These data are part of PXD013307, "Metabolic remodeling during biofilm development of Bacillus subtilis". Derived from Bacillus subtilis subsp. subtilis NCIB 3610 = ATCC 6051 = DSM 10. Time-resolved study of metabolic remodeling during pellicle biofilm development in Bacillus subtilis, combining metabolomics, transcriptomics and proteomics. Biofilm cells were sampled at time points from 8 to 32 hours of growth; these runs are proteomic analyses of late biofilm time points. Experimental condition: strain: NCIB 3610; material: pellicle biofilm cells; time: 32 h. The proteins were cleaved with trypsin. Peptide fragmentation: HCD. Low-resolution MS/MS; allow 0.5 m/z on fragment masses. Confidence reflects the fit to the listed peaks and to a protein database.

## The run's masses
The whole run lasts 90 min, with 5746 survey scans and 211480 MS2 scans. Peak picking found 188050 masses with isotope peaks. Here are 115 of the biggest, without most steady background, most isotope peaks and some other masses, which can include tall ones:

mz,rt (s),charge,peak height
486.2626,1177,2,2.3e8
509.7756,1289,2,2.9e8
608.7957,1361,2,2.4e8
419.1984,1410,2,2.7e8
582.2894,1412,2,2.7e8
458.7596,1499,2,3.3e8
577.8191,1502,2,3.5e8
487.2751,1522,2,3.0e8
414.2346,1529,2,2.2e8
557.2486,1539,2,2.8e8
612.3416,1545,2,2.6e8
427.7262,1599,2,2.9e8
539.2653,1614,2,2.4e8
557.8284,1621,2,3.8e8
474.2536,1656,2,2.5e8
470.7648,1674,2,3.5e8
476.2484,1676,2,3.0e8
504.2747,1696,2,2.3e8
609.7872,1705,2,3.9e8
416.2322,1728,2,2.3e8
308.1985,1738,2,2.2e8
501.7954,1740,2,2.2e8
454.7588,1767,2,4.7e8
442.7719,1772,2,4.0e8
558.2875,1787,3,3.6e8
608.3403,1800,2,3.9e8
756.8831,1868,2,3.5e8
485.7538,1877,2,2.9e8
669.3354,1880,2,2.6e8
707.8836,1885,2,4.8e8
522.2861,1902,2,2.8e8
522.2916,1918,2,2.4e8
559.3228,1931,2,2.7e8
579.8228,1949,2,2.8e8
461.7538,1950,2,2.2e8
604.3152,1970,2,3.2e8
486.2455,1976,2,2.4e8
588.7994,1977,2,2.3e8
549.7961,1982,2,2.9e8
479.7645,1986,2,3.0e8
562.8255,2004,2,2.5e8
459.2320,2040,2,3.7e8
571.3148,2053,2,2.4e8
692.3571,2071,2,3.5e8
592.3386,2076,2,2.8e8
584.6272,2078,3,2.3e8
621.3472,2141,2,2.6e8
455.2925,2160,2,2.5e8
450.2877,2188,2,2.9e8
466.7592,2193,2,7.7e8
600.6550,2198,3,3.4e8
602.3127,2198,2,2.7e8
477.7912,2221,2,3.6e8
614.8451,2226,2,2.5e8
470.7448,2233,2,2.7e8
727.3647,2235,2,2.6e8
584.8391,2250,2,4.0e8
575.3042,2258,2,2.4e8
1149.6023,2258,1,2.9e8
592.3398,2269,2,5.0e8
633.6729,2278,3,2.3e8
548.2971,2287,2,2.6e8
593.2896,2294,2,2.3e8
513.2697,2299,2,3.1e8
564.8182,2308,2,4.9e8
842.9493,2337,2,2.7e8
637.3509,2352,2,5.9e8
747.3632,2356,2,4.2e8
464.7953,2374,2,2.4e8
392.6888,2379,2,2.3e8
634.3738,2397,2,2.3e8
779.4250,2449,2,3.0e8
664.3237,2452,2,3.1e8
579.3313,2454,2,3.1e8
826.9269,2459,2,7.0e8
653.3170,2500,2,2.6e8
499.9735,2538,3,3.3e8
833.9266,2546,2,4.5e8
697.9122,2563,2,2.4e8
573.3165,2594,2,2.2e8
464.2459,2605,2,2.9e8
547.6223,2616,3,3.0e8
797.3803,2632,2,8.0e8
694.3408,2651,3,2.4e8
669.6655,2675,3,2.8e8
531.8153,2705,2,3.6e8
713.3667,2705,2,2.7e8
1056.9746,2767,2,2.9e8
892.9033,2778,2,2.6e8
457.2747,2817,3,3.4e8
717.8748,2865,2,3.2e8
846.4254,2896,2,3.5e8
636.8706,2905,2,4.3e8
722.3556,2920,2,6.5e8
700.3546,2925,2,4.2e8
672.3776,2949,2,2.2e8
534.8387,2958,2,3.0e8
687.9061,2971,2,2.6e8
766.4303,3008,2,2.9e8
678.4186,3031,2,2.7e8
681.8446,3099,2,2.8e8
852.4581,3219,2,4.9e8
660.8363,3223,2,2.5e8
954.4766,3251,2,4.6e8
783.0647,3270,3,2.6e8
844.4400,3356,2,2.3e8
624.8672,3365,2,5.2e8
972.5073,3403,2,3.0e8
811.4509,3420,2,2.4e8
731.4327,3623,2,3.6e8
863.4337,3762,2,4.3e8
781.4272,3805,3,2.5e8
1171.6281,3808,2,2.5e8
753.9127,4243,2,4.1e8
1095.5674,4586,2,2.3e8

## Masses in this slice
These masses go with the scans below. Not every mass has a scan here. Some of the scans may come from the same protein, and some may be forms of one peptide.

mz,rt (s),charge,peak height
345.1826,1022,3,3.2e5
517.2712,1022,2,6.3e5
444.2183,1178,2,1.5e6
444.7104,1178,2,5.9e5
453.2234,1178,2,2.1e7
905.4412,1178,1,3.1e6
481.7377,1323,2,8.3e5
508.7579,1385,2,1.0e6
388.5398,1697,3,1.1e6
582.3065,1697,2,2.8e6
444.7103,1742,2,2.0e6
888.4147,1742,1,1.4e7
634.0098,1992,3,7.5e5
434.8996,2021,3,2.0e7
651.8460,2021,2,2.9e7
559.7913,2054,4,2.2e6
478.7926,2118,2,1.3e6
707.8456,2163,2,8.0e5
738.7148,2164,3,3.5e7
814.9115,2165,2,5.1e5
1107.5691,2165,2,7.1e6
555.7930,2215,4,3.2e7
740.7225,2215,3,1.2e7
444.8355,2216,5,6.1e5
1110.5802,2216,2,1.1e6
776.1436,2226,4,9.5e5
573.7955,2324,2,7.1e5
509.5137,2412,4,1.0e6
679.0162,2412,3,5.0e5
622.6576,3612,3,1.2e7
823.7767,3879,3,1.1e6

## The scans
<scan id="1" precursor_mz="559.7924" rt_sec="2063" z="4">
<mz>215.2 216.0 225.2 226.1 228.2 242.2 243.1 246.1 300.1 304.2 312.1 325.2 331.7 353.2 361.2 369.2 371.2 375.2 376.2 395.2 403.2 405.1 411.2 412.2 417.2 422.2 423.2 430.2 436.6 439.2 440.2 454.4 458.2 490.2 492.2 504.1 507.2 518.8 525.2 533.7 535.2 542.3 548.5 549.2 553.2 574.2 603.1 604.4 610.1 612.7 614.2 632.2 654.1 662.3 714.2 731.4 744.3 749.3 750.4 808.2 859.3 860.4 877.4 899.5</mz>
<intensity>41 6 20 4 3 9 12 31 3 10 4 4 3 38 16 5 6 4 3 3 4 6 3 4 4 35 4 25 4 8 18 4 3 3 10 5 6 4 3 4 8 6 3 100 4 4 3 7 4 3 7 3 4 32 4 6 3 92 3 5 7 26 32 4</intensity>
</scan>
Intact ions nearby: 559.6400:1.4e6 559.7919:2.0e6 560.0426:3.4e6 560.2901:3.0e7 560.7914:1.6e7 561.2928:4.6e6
Potential peptides:
#1 GKPKPDYLISTEVSM[+15.9949]YHVR, probability 0.99
Source protein: Heme-degrading monooxygenase HmoA (hmoA, O31534)
Fragment ions:
361.2,y5²⁺
899.5,b8

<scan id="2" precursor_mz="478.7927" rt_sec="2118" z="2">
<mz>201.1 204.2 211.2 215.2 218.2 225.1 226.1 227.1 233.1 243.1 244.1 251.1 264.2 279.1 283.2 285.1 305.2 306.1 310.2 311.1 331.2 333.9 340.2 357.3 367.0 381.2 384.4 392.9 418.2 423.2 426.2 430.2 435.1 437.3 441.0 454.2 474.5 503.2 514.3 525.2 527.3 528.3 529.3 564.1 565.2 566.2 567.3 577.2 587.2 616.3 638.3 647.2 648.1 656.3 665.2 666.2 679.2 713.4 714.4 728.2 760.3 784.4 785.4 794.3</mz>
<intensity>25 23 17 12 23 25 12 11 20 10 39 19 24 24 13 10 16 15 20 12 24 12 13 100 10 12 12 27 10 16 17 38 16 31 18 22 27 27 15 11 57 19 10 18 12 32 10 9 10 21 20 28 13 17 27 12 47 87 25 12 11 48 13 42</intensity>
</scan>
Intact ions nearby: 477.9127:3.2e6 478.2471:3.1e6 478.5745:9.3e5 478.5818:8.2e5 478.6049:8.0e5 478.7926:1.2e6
Potential peptides:
#1 TAAPLSGVIK, probability 0.90
Source protein: Pyrroline-5-carboxylate reductase 1 (proH, P0CI77)
Fragment ions:
243.1,y2-NH3 or y5-H2O²⁺
244.1,b3
357.3,y7²⁺
454.2,b5
503.2,y5
616.3,y6
713.4,y7
714.4,y7 M+1
784.4,y8
785.4,y8 M+1

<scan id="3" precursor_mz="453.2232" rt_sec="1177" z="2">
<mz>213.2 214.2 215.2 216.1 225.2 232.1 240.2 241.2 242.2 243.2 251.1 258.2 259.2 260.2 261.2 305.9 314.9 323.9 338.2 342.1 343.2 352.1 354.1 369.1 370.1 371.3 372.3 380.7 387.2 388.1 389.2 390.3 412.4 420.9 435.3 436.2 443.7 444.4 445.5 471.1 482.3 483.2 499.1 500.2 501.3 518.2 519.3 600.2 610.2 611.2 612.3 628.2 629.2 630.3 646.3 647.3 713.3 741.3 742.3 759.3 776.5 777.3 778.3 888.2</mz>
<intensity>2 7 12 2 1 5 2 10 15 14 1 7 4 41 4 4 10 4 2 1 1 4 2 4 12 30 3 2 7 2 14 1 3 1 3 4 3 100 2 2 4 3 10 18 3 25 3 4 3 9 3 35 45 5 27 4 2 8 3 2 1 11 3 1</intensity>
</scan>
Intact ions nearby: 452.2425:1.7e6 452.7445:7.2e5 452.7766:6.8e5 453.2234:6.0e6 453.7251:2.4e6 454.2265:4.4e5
Potential peptides:
#1 QMQEELK, probability 0.99
Source protein: Sec translocon accessory complex subunit YrbF (yrbF, O32052)
Fragment ions:
232.1,a2
242.2,b2-H2O or y2-H2O
260.2,y2 or b2
314.9,y5-H2O²⁺
370.1,b3-H2O
371.3,b3-NH3 or y3-H2O
389.2,y3
390.3,y3 M+1
444.4,prec-H2O²⁺
499.1,b4-H2O
500.2,b4-NH3 or y4-H2O
518.2,y4
519.3,y4 M+1
628.2,b5-H2O
629.2,b5-NH3 or y5-NH3
646.3,b5 or y5
741.3,b6-H2O
777.3,y6
778.3,y6 M+1

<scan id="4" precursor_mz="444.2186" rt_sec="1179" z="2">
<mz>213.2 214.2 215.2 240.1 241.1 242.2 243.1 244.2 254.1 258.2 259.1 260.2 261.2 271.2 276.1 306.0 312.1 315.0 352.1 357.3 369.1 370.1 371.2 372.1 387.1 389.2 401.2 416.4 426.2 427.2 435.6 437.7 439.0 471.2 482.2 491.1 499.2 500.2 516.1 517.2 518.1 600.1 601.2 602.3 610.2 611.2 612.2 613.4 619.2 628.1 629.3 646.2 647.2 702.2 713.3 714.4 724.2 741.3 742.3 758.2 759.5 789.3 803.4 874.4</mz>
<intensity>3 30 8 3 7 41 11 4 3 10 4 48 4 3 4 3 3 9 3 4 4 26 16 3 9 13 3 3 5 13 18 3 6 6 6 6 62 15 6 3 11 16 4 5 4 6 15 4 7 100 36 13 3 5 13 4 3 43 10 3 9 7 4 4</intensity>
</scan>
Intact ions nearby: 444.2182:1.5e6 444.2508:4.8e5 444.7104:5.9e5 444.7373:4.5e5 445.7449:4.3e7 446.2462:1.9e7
Potential peptides: no confident match

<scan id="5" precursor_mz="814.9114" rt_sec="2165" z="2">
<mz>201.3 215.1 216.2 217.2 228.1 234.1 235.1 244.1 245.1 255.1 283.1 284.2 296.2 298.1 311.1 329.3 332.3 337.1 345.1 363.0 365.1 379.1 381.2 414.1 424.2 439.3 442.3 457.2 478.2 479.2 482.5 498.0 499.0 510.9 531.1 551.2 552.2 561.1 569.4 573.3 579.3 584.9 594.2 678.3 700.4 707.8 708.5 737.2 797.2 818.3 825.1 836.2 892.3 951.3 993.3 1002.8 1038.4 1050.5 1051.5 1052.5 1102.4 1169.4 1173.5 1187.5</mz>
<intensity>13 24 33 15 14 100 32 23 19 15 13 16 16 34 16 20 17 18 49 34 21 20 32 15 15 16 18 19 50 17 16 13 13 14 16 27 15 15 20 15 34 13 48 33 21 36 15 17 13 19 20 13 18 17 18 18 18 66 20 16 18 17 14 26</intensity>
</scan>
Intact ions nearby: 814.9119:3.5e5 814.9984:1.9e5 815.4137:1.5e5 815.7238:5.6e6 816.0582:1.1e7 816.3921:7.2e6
Potential peptides:
#1 TIGGLHGTVDSIDESK, probability 0.99
Source protein: Sec translocon accessory complex subunit YrbF (yrbF, O32052)
Fragment ions:
215.1,b2
216.2,y2-H2O
234.1,y2
244.1,a3
311.1,b4-H2O
329.3,b4
363.0,y3
424.2,b5-H2O
442.3,b5
478.2,y4
479.2,y4 M+1
573.3,y5-H2O
579.3,b6
594.2,y11²⁺
678.3,y6
707.8,y14²⁺
892.3,y8
993.3,y9
1038.4,b11
1050.5,y10
1051.5,y10 M+1
1187.5,y11

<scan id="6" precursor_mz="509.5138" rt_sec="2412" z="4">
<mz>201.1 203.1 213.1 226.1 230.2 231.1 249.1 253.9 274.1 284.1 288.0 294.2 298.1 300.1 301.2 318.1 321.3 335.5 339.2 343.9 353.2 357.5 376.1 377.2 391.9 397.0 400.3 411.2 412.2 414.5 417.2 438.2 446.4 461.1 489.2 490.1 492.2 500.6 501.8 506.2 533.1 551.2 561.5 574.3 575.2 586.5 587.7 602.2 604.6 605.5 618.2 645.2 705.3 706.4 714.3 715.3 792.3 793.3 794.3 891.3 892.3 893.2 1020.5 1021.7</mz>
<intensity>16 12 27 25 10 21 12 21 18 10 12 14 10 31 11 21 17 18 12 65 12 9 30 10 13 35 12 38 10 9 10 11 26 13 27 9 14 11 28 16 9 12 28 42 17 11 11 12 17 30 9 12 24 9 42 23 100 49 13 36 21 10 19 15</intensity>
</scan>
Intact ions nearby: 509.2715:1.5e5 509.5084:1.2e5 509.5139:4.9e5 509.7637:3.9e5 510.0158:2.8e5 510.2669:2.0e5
Potential peptides:
#1 PKPDYLISTEVSMYHVR, probability 0.99
Source protein: Heme-degrading monooxygenase HmoA (hmoA, O31534)
Fragment ions:
226.1,b2
274.1,y2
353.2,y5²⁺
411.2,y3
412.2,y3 M+1
438.2,b4
561.5,y9²⁺
574.3,y4
575.2,y4 M+1
604.6,y10²⁺
705.3,y5
706.4,y5 M+1
714.3,b6
715.3,b6 M+1
792.3,y6
793.3,y6 M+1
891.3,y7
892.3,y7 M+1
1020.5,y8

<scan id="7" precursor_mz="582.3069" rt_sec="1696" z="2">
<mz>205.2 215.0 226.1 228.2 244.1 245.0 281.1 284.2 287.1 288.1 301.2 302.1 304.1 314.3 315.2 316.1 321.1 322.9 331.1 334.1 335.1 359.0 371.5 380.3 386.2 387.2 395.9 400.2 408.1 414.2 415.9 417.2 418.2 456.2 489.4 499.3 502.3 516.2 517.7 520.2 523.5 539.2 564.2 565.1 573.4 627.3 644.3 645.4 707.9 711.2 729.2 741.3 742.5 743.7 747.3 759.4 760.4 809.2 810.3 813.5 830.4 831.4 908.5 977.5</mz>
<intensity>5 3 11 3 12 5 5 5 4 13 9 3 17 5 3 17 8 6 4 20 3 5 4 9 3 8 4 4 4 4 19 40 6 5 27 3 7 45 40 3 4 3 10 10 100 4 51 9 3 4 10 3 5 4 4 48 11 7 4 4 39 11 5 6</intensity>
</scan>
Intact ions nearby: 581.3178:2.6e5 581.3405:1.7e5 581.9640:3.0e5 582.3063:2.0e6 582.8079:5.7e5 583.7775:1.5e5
Potential peptides:
#1 EGFADKVIER, probability 0.99
Source protein: Heme-degrading monooxygenase HmoA (hmoA, O31534)
Fragment ions:
287.1,y2-NH3
304.1,y2
316.1,b3-H2O
334.1,b3
380.3,y6²⁺
387.2,b4-H2O
400.2,y3-NH3
415.9,y7²⁺
417.2,y3
418.2,y3 M+1
489.4,y8²⁺
499.3,y4-NH3
516.2,y4
517.7,y9²⁺
520.2,b5
573.4,prec-H2O²⁺
627.3,y5-NH3
644.3,y5
645.4,y5 M+1
729.2,b7-H2O
741.3,y6-H2O
747.3,b7
759.4,y6
760.4,y6 M+1
813.5,y7-NH3
830.4,y7
831.4,y7 M+1
977.5,y8

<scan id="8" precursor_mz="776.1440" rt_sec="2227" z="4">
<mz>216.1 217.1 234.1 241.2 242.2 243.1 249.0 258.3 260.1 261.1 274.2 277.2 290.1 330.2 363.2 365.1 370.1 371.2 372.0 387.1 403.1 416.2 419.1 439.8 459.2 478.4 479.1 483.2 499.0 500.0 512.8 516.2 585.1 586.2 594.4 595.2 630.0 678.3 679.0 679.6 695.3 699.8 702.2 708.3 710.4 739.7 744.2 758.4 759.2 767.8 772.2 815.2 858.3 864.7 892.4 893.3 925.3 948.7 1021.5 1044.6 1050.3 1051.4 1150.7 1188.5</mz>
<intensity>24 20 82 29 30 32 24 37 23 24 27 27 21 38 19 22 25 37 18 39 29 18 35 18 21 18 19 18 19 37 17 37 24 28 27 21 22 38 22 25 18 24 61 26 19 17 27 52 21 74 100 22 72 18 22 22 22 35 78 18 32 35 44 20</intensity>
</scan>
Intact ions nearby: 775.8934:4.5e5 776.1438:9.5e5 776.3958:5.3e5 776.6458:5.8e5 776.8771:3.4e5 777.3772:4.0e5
Potential peptides:
#1 QMQEELKKGDSVVTIGGLHGTVDSIDESK selected as M+1, probability 0.90
Source protein: Sec translocon accessory complex subunit YrbF (yrbF, O32052)
Fragment ions:
216.1,y2-H2O
234.1,y2
260.1,b2
363.2,y3
370.1,b3-H2O
478.4,y4
594.4,b10²⁺ or y11²⁺
678.3,y6
708.3,y14²⁺
815.2,y16²⁺
864.7,y17²⁺
892.4,y8
948.7,b18-H2O²⁺ or y19-H2O²⁺
1050.3,y10

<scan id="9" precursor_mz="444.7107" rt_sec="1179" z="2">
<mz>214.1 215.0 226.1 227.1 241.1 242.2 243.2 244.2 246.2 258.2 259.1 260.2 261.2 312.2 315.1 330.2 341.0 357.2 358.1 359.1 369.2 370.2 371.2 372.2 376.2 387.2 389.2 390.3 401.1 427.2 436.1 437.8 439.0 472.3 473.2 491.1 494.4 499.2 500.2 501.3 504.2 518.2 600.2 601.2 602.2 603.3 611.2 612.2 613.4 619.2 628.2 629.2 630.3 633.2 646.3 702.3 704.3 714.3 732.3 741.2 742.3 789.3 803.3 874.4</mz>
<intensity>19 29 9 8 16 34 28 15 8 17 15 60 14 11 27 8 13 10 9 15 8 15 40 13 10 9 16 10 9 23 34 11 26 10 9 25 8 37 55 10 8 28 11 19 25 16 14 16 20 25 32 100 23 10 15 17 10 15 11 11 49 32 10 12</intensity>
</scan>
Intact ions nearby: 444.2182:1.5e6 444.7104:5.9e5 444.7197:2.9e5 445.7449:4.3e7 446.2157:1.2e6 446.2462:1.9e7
Potential peptides:
#1 [-17.0265]-QMQEELK, probability 0.99
Source protein: Sec translocon accessory complex subunit YrbF (yrbF, O32052)
Fragment ions:
215.0,a2
226.1,b2-NH3
242.2,y2-H2O
260.2,y2
371.2,b3
389.2,y3 or y6²⁺
436.1,prec-H2O²⁺
500.2,b4
518.2,y4
611.2,b5-H2O
629.2,b5
630.3,b5 M+1
646.3,y5
742.3,b6

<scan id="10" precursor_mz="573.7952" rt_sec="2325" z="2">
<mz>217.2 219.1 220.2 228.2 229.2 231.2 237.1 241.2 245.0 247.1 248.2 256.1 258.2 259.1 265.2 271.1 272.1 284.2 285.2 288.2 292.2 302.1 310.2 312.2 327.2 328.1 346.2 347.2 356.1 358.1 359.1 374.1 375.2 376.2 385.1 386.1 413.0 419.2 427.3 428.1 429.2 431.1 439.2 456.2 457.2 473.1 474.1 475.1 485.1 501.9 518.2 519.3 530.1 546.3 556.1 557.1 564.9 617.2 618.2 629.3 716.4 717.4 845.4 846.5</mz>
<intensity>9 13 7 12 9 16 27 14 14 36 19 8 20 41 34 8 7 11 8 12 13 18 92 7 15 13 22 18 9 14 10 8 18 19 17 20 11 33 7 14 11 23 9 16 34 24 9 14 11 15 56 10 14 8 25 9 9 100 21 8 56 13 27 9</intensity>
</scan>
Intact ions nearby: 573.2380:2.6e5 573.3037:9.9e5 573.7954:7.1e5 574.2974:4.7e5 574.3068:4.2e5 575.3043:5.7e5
Potential peptides:
#1 GDEEVVVMIR, probability 0.99
Source protein: Heme-degrading monooxygenase HmoA (hmoA, O31534)
Fragment ions:
271.1,y2-NH3
288.2,y2
302.1,b3
413.0,b4-H2O
419.2,y3
431.1,b4
518.2,y4
519.3,y4 M+1
530.1,b5
564.9,prec-H2O²⁺
617.2,y5
618.2,y5 M+1
629.3,b6
716.4,y6
717.4,y6 M+1
845.4,y7
846.5,y7 M+1

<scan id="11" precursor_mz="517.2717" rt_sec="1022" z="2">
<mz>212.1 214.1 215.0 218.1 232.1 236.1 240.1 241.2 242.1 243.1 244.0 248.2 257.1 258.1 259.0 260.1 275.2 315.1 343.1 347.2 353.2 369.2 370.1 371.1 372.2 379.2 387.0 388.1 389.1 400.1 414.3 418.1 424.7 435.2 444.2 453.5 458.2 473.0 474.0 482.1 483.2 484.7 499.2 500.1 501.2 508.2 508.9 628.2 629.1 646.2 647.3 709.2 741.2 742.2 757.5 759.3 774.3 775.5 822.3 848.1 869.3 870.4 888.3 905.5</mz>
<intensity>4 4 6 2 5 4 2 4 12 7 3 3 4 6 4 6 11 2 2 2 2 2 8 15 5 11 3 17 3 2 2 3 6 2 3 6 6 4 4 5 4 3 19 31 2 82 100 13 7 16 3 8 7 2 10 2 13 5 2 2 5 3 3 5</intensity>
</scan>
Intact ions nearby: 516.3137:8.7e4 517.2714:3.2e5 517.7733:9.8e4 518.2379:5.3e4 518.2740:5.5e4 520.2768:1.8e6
Potential peptides:
#1 QMQEELKK, probability 0.99
Source protein: Sec translocon accessory complex subunit YrbF (yrbF, O32052)
Fragment ions:
232.1,a2
242.1,b2-H2O
258.1,y2-NH3
260.1,b2
275.2,y2
370.1,b3-H2O
371.1,b3-NH3
372.2,b3-NH3 M+1
388.1,b3 or y3
499.2,b4-H2O
500.1,b4-NH3 or y4-NH3
508.2,prec-H2O²⁺
628.2,b5-H2O
646.2,b5 or y5
741.2,b6-H2O
757.5,y6-NH3
759.3,b6
774.3,y6
775.5,y6 M+1
869.3,b7-H2O
905.5,y7

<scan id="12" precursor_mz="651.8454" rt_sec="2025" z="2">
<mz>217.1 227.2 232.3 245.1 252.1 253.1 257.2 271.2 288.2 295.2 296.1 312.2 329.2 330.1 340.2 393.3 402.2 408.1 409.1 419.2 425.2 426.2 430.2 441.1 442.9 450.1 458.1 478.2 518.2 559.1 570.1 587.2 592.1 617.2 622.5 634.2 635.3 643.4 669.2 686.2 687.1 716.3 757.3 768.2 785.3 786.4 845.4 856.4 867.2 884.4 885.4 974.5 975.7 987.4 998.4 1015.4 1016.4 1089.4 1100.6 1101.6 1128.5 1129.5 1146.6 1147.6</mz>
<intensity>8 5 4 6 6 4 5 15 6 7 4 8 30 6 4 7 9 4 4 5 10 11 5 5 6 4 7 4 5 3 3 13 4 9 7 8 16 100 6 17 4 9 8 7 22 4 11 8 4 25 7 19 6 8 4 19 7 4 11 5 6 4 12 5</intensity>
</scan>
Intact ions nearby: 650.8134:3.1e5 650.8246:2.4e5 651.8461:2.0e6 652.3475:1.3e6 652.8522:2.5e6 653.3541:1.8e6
Against scan 10, the neutral mass is about 156.10 Da heavier. Shared peaks include that scan's y2, y3, y4, y5, y6 and y7. Shifted by that mass: that scan's b3 to 458.1 (b4 here), b4 to 587.2 (b5 here), b5 to 686.2 (b6 here), b6 to 785.3 (b7 here).
Potential peptides:
#1 RGDEEVVVMIR, probability 0.99
Source protein: Heme-degrading monooxygenase HmoA (hmoA, O31534)
Fragment ions:
271.2,y2-NH3
288.2,y2
312.2,b3-NH3
329.2,b3
402.2,y3-NH3
419.2,y3
430.2,a4
441.1,b4-NH3
458.1,b4
518.2,y4
570.1,b5-NH3
587.2,b5
617.2,y5
669.2,b6-NH3
686.2,b6
687.1,b6 M+1
716.3,y6
768.2,b7-NH3
785.3,b7
786.4,b7 M+1
845.4,y7
856.4,a8
884.4,b8
885.4,b8 M+1
974.5,y8
975.7,y8 M+1
987.4,a9
998.4,b9-NH3
1015.4,b9
1016.4,b9 M+1
1100.6,a10
1146.6,y10
1147.6,y10 M+1

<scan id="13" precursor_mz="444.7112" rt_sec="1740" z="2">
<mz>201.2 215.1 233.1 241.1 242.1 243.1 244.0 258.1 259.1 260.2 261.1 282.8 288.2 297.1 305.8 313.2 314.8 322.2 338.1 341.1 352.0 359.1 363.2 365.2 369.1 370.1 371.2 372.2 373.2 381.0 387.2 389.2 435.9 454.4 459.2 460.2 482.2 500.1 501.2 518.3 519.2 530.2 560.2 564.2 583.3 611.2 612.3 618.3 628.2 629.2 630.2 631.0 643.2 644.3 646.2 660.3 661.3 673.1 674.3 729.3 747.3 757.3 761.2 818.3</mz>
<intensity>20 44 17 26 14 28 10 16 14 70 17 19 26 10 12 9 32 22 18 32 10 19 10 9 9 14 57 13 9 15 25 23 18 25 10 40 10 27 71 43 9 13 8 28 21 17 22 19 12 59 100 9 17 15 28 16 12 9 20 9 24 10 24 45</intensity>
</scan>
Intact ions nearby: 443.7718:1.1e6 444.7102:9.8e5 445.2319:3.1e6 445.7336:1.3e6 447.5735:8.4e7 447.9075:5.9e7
Same precursor as scan 9, but 9 min later. Recurring here: scan 9's b3, b4, b5, y2, y4 and y5.
Potential peptides:
#1 [-17.0265]-QMQEELK, probability 0.99
Source protein: Sec translocon accessory complex subunit YrbF (yrbF, O32052)
Fragment ions:
215.1,a2
243.1,b2
260.2,y2
371.2,b3
389.2,y3
435.9,prec-H2O²⁺
500.1,b4
518.3,y4
519.2,y4 M+1
611.2,b5-H2O
629.2,b5
646.2,y5

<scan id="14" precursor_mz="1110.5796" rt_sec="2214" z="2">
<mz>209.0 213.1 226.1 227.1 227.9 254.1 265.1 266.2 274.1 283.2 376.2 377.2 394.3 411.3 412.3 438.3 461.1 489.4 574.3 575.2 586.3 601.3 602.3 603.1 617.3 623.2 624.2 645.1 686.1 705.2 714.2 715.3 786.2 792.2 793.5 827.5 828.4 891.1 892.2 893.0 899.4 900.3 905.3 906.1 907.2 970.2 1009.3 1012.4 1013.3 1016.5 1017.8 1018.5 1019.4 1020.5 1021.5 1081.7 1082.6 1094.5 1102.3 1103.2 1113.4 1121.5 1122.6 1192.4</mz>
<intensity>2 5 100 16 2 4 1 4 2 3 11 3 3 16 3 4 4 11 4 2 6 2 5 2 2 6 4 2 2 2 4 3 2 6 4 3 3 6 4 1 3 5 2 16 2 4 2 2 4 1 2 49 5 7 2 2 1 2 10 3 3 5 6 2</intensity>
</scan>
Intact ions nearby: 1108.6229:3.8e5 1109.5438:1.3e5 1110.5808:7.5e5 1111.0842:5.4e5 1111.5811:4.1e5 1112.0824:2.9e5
Relative to scan 6, this peptide measures about 185.12 Da heavier. Recurring here: scan 6's y2, y4, y5, y6 and y8. Moved by the same mass: scan 6's b4 to 623.2 (b6 here), b6 to 899.4 (b8 here).
Potential peptides:
#1 GKPKPDYLISTEVSMYHVR, probability 0.99
Source protein: Heme-degrading monooxygenase HmoA (hmoA, O31534)
Fragment ions:
266.2,b3-NH3
274.1,y2
283.2,b3
411.3,y3 or b4
574.3,y4
575.2,y4 M+1
623.2,b6
705.2,y5
792.2,y6
899.4,b8
1012.4,b9
1018.5,y17²⁺
1020.5,y8
1021.5,y8 M+1
1121.5,y9

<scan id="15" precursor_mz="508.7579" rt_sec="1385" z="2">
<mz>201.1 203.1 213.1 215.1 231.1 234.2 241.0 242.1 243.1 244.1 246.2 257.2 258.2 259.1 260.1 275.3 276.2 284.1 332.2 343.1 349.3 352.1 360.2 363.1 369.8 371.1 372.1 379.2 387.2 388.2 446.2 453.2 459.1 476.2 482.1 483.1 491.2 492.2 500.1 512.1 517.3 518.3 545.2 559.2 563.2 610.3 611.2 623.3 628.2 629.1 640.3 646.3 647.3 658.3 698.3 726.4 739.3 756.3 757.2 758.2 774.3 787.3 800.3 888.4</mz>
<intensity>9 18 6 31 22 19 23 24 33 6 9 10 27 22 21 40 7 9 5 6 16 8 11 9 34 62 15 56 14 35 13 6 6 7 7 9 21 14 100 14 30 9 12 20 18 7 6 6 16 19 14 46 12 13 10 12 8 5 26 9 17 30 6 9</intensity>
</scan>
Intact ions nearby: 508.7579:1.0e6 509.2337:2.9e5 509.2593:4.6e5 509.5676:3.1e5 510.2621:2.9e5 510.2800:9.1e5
Against scan 11, the neutral mass is about 17.03 Da lighter. The peaks in common include scan 11's y2 and y6. Shifted by that mass: that scan's b2 to 243.1.
Potential peptides:
#1 [-17.0265]-QMQEELKK, probability 0.99
Source protein: Sec translocon accessory complex subunit YrbF (yrbF, O32052)
Fragment ions:
215.1,a2
243.1,b2
257.2,y2-H2O
258.2,y2-NH3
275.3,y2
343.1,a3
371.1,b3
372.1,b3 M+1
388.2,y3
453.2,y7²⁺
482.1,b4-H2O
483.1,b4-NH3
517.3,y4
518.3,y4 M+1
629.1,b5
646.3,y5
647.3,y5 M+1
756.3,y6-H2O
774.3,y6
888.4,y7-NH3

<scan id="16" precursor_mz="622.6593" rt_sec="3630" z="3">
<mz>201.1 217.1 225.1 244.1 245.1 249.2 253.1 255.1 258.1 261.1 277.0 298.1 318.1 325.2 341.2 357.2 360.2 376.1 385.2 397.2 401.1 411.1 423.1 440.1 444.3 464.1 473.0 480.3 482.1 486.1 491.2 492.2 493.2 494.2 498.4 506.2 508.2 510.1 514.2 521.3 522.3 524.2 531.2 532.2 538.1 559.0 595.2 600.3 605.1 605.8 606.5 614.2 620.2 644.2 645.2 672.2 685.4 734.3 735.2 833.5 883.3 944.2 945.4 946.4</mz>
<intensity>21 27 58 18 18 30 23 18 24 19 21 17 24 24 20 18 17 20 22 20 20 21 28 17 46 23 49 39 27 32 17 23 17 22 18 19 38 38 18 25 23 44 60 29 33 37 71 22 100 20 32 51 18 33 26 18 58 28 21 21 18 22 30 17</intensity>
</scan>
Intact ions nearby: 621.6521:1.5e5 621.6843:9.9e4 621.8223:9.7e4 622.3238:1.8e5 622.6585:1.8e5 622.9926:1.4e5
Potential peptides:
#1 VAFIGAGSMAEGMISGIVR, probability 0.70
#2 anything else, probability 0.30
Source protein: Pyrroline-5-carboxylate reductase 1 (proH, P0CI77), if the peptide is right
Fragment ions:
318.1,b3
444.3,y4
514.2,y5-NH3
531.2,y5
644.2,y6

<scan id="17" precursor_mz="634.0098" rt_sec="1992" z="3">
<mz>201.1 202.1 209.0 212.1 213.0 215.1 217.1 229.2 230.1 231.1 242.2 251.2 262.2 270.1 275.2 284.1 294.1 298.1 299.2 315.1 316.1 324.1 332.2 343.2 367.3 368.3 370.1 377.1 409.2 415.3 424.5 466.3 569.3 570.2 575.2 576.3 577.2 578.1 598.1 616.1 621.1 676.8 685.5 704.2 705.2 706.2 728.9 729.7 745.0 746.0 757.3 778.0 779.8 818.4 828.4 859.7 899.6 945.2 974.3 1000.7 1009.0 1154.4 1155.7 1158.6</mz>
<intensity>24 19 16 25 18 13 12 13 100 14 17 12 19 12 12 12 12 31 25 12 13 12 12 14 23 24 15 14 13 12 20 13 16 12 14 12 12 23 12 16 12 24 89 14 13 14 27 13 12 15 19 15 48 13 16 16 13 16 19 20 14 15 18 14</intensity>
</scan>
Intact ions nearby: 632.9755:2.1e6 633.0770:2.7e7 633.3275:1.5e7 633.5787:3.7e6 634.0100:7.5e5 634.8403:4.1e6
Potential peptides:
#1 DNITSPNGTTAAGLQALKK, probability 0.99
Source protein: Pyrroline-5-carboxylate reductase 1 (proH, P0CI77)
Fragment ions:
212.1,b2-H2O
230.1,b2
275.2,y2
315.1,a3
343.2,b3
569.3,y5-H2O
685.5,y14²⁺
728.9,y15²⁺
757.3,y7 or b16²⁺
779.8,y16²⁺
828.4,y8
899.6,y9
1000.7,y10
1158.6,y12

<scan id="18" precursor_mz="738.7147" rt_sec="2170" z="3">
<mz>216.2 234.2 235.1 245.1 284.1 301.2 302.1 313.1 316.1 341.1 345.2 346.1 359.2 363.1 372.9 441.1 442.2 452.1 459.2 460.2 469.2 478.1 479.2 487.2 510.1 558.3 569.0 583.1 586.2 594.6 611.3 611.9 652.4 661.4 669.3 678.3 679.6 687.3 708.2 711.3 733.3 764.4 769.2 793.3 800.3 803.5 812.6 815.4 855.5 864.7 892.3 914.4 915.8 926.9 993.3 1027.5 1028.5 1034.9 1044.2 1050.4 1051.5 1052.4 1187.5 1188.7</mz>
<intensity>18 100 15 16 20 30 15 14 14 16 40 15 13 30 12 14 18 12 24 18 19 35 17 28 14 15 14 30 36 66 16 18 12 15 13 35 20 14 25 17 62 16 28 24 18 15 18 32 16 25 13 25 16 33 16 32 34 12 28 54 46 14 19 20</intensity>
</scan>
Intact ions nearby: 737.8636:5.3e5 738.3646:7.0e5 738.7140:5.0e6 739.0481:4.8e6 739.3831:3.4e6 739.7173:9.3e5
Compared with scan 5, this peptide measures about 585.31 Da heavier. The two peak together, so the shorter may have broken off the longer in the ion source. Recurring here: that scan's y3, y4, y6, y8, y9, y10, y11 and y11²⁺. Moved by the same mass: that scan's b2 to 800.3 (b8 here), b4 to 914.4 (b10 here), b5 to 1027.5 (b11 here).
Potential peptides:
#1 KGDSVVTIGGLHGTVDSIDESK, probability 0.99
Source protein: Sec translocon accessory complex subunit YrbF (yrbF, O32052)
Fragment ions:
234.2,y2
284.1,b3-NH3
301.2,b3
363.1,y3
459.2,a5
469.2,b5-H2O
478.1,y4
487.2,b5
558.3,a6
583.1,b12²⁺
586.2,b6
594.6,y11²⁺
611.3,b13²⁺
669.3,b7-H2O
678.3,y6
679.6,y13²⁺
687.3,b7
711.3,b15²⁺
764.4,y15²⁺
769.2,b16²⁺
793.3,y7
800.3,b8
803.5,b17-H2O²⁺
812.6,b17²⁺
864.7,y17²⁺
892.3,y8
914.4,b10
926.9,b19²⁺
993.3,y9
1027.5,b11
1050.4,y10
1051.5,y10 M+1
1187.5,y11

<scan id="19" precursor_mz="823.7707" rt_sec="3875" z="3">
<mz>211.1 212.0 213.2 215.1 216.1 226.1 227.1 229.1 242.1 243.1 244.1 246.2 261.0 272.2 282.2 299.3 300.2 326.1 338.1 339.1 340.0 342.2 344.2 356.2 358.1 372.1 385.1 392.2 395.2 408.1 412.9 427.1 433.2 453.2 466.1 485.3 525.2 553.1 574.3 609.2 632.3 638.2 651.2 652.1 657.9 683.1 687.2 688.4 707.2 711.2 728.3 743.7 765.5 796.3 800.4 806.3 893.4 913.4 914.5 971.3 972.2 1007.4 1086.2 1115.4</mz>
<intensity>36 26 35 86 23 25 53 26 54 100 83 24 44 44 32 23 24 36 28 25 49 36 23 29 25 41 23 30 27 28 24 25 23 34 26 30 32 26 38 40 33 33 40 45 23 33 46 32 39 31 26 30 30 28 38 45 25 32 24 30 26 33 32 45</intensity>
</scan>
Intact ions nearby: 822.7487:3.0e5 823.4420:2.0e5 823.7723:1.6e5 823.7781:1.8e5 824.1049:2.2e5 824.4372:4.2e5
Potential peptides:
#1 GALPNQLC[+57.0215]IEDMDVLILAMKPK, probability 0.90
Source protein: Pyrroline-5-carboxylate reductase 1 (proH, P0CI77)
Fragment ions:
226.1,y2-H2O
242.1,b3
244.1,y2
344.2,y6²⁺
453.2,b5
485.3,y4-H2O
574.3,y5
687.2,y12²⁺ or y6
711.2,y18³⁺
800.4,y7
913.4,y8
914.5,y8 M+1

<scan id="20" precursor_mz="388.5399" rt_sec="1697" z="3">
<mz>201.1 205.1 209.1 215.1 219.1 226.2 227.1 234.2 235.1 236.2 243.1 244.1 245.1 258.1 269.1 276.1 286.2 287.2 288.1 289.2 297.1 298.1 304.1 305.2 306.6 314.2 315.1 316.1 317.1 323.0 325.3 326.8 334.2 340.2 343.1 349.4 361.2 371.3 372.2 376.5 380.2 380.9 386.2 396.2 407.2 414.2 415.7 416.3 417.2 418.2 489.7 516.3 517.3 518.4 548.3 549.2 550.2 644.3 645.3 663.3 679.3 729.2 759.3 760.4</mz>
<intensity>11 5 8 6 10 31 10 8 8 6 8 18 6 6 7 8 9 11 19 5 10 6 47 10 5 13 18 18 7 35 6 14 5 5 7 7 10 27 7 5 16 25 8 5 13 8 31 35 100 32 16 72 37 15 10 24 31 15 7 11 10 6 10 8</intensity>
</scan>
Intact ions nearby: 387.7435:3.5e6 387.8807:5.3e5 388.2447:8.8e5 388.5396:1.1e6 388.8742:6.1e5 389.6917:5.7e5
The same neutral mass as scan 7, at another charge and at about the same time. Shared peaks include that scan's y2, y3, y4, y5, y6, y6²⁺, y7²⁺ and y8²⁺.
Potential peptides:
#1 EGFADKVIER, probability 0.99
Source protein: Heme-degrading monooxygenase HmoA (hmoA, O31534)
Fragment ions:
209.1,y3²⁺
286.2,y2-H2O
287.2,y2-NH3
304.1,y2
323.0,y5²⁺
326.8,y8³⁺
334.2,b3
380.2,y6²⁺
415.7,y7²⁺
417.2,y3
418.2,y3 M+1
489.7,y8²⁺
516.3,y4
644.3,y5
645.3,y5 M+1
759.3,y6

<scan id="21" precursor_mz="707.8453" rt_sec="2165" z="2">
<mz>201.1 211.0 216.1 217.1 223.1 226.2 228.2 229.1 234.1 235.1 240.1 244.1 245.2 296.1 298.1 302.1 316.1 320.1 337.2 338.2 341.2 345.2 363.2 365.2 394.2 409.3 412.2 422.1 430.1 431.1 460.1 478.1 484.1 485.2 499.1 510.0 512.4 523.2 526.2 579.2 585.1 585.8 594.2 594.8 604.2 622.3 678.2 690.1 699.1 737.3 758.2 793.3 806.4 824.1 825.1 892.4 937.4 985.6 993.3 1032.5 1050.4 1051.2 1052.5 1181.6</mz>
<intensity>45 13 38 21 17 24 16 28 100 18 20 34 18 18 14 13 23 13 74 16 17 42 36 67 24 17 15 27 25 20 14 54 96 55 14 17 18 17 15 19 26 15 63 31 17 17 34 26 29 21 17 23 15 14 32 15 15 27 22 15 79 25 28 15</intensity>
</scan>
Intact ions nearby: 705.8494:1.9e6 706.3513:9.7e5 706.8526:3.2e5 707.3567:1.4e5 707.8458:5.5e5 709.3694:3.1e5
Compared with scan 5, the neutral mass is about 214.13 Da lighter. The peaks in common include that scan's y2, y3, y4, y6, y8, y9, y10 and y11²⁺. Shifted by that mass: scan 5's b5 to 228.2 (b3 here), b6 to 365.2 (b4 here).
Potential peptides:
#1 GGLHGTVDSIDESK, probability 0.99
Source protein: Sec translocon accessory complex subunit YrbF (yrbF, O32052)
Fragment ions:
228.2,b3
234.1,y2
337.2,a4
363.2,y3
365.2,b4
394.2,a5
422.1,b5
478.1,y4
523.2,b6
594.2,y11²⁺
604.2,b7-H2O
622.3,b7
678.2,y6
699.1,prec-H2O²⁺
737.3,b8
793.3,y7
806.4,b9-H2O
892.4,y8
937.4,b10
993.3,y9
1032.5,y10-H2O
1050.4,y10
1051.2,y10 M+1
1052.5,b11
1181.6,b12

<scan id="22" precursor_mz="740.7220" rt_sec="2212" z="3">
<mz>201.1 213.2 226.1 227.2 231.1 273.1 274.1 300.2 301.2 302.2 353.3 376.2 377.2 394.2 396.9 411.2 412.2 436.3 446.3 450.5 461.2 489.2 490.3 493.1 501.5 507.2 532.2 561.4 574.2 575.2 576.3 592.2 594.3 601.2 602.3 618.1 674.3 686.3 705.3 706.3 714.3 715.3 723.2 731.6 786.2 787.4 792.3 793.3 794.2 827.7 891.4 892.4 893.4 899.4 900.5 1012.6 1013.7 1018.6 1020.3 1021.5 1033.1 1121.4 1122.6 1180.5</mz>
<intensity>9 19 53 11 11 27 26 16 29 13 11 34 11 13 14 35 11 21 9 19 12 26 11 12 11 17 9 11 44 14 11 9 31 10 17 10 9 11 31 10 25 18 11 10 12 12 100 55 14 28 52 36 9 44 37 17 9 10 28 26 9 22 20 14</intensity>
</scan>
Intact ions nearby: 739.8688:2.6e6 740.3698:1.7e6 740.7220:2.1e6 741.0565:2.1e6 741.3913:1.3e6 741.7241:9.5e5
The same neutral mass as scan 14, in a different charge state and at about the same time. Recurring here: scan 14's b8, b9, y2, y4, y5, y6, y8 and y9.
Potential peptides:
#1 GKPKPDYLISTEVSMYHVR, probability 0.99
Source protein: Heme-degrading monooxygenase HmoA (hmoA, O31534)
Fragment ions:
274.1,y2
353.3,y5²⁺
411.2,b4 or y3
446.3,y7²⁺
450.5,b8²⁺
561.4,y9²⁺
574.2,y4
575.2,y4 M+1
705.3,y5
706.3,y5 M+1
792.3,y6
793.3,y6 M+1
891.4,y7
892.4,y7 M+1
899.4,b8
1012.6,b9
1013.7,b9 M+1
1020.3,y8
1121.4,y9

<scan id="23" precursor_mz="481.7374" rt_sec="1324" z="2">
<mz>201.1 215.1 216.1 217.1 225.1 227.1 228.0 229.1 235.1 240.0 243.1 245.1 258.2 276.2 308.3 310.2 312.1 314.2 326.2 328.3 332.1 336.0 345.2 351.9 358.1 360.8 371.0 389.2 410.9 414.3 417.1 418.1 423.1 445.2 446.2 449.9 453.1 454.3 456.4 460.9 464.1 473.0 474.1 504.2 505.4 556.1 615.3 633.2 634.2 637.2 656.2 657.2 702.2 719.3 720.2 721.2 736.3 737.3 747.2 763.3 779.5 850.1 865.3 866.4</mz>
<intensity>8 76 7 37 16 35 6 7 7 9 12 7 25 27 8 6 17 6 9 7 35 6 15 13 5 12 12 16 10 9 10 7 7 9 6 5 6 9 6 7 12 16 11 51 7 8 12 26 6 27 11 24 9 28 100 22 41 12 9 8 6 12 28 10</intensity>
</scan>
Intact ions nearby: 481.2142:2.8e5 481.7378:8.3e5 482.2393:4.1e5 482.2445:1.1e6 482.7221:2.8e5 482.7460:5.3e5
Potential peptides:
#1 EISEDIEK, probability 0.98
Source protein: Pyrroline-5-carboxylate reductase 1 (proH, P0CI77)
Fragment ions:
215.1,a2
225.1,b2-H2O
243.1,b2
276.2,y2
312.1,b3-H2O
360.8,y6²⁺
389.2,y3
417.1,y7²⁺
473.0,prec-H2O²⁺
504.2,y4
505.4,y4 M+1
556.1,b5-H2O
615.3,y5-H2O
633.2,y5
634.2,y5 M+1
720.2,y6
721.2,y6 M+1

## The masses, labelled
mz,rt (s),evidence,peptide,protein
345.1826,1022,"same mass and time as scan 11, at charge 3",QMQEELKK,yrbF
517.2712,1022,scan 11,QMQEELKK,yrbF
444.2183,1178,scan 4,not assigned,-
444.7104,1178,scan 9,[-17.0265]-QMQEELK,yrbF
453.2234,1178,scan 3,QMQEELK,yrbF
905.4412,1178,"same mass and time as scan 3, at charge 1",QMQEELK,yrbF
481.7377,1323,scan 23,EISEDIEK,proH
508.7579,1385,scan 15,[-17.0265]-QMQEELKK,yrbF
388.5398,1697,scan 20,EGFADKVIER,hmoA
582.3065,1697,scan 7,EGFADKVIER,hmoA
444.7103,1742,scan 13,[-17.0265]-QMQEELK,yrbF
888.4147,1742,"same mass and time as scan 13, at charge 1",[-17.0265]-QMQEELK,yrbF
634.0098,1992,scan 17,DNITSPNGTTAAGLQALKK,proH
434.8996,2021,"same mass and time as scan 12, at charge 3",RGDEEVVVMIR,hmoA
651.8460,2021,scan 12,RGDEEVVVMIR,hmoA
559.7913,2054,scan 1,GKPKPDYLISTEVSM[+15.9949]YHVR,hmoA
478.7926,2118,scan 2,TAAPLSGVIK,proH
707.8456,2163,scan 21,GGLHGTVDSIDESK,yrbF
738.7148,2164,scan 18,KGDSVVTIGGLHGTVDSIDESK,yrbF
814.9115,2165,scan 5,TIGGLHGTVDSIDESK,yrbF
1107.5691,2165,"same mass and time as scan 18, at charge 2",KGDSVVTIGGLHGTVDSIDESK,yrbF
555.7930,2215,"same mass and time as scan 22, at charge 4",GKPKPDYLISTEVSMYHVR,hmoA
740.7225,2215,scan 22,GKPKPDYLISTEVSMYHVR,hmoA
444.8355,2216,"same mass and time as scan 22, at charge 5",GKPKPDYLISTEVSMYHVR,hmoA
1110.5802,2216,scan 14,GKPKPDYLISTEVSMYHVR,hmoA
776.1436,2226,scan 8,QMQEELKKGDSVVTIGGLHGTVDSIDESK selected as M+1,yrbF
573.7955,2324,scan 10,GDEEVVVMIR,hmoA
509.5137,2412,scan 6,PKPDYLISTEVSMYHVR,hmoA
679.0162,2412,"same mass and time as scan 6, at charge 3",PKPDYLISTEVSMYHVR,hmoA
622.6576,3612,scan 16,VAFIGAGSMAEGMISGIVR (uncertain),"proH, if the peptide is right"
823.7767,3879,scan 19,GALPNQLC[+57.0215]IEDMDVLILAMKPK,proH

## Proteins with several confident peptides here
- Scans 1, 6, 7, 10, 12, 14, 20 and 22: 5 peptides of Heme-degrading monooxygenase HmoA (hmoA, O31534). These scans cover residues 12-21, 46-56 and 81-99 of its 108 residues.
- Scans 2, 17, 19 and 23: 4 peptides of Pyrroline-5-carboxylate reductase 1 (proH, P0CI77). These scans cover residues 68-89, 242-260 and 280-297 of its 297 residues. Scan 16 may belong here too.
- Scans 3, 5, 8, 9, 11, 13, 15, 18 and 21: 6 peptides of Sec translocon accessory complex subunit YrbF (yrbF, O32052). These scans cover residues 36-64 of its 89 residues.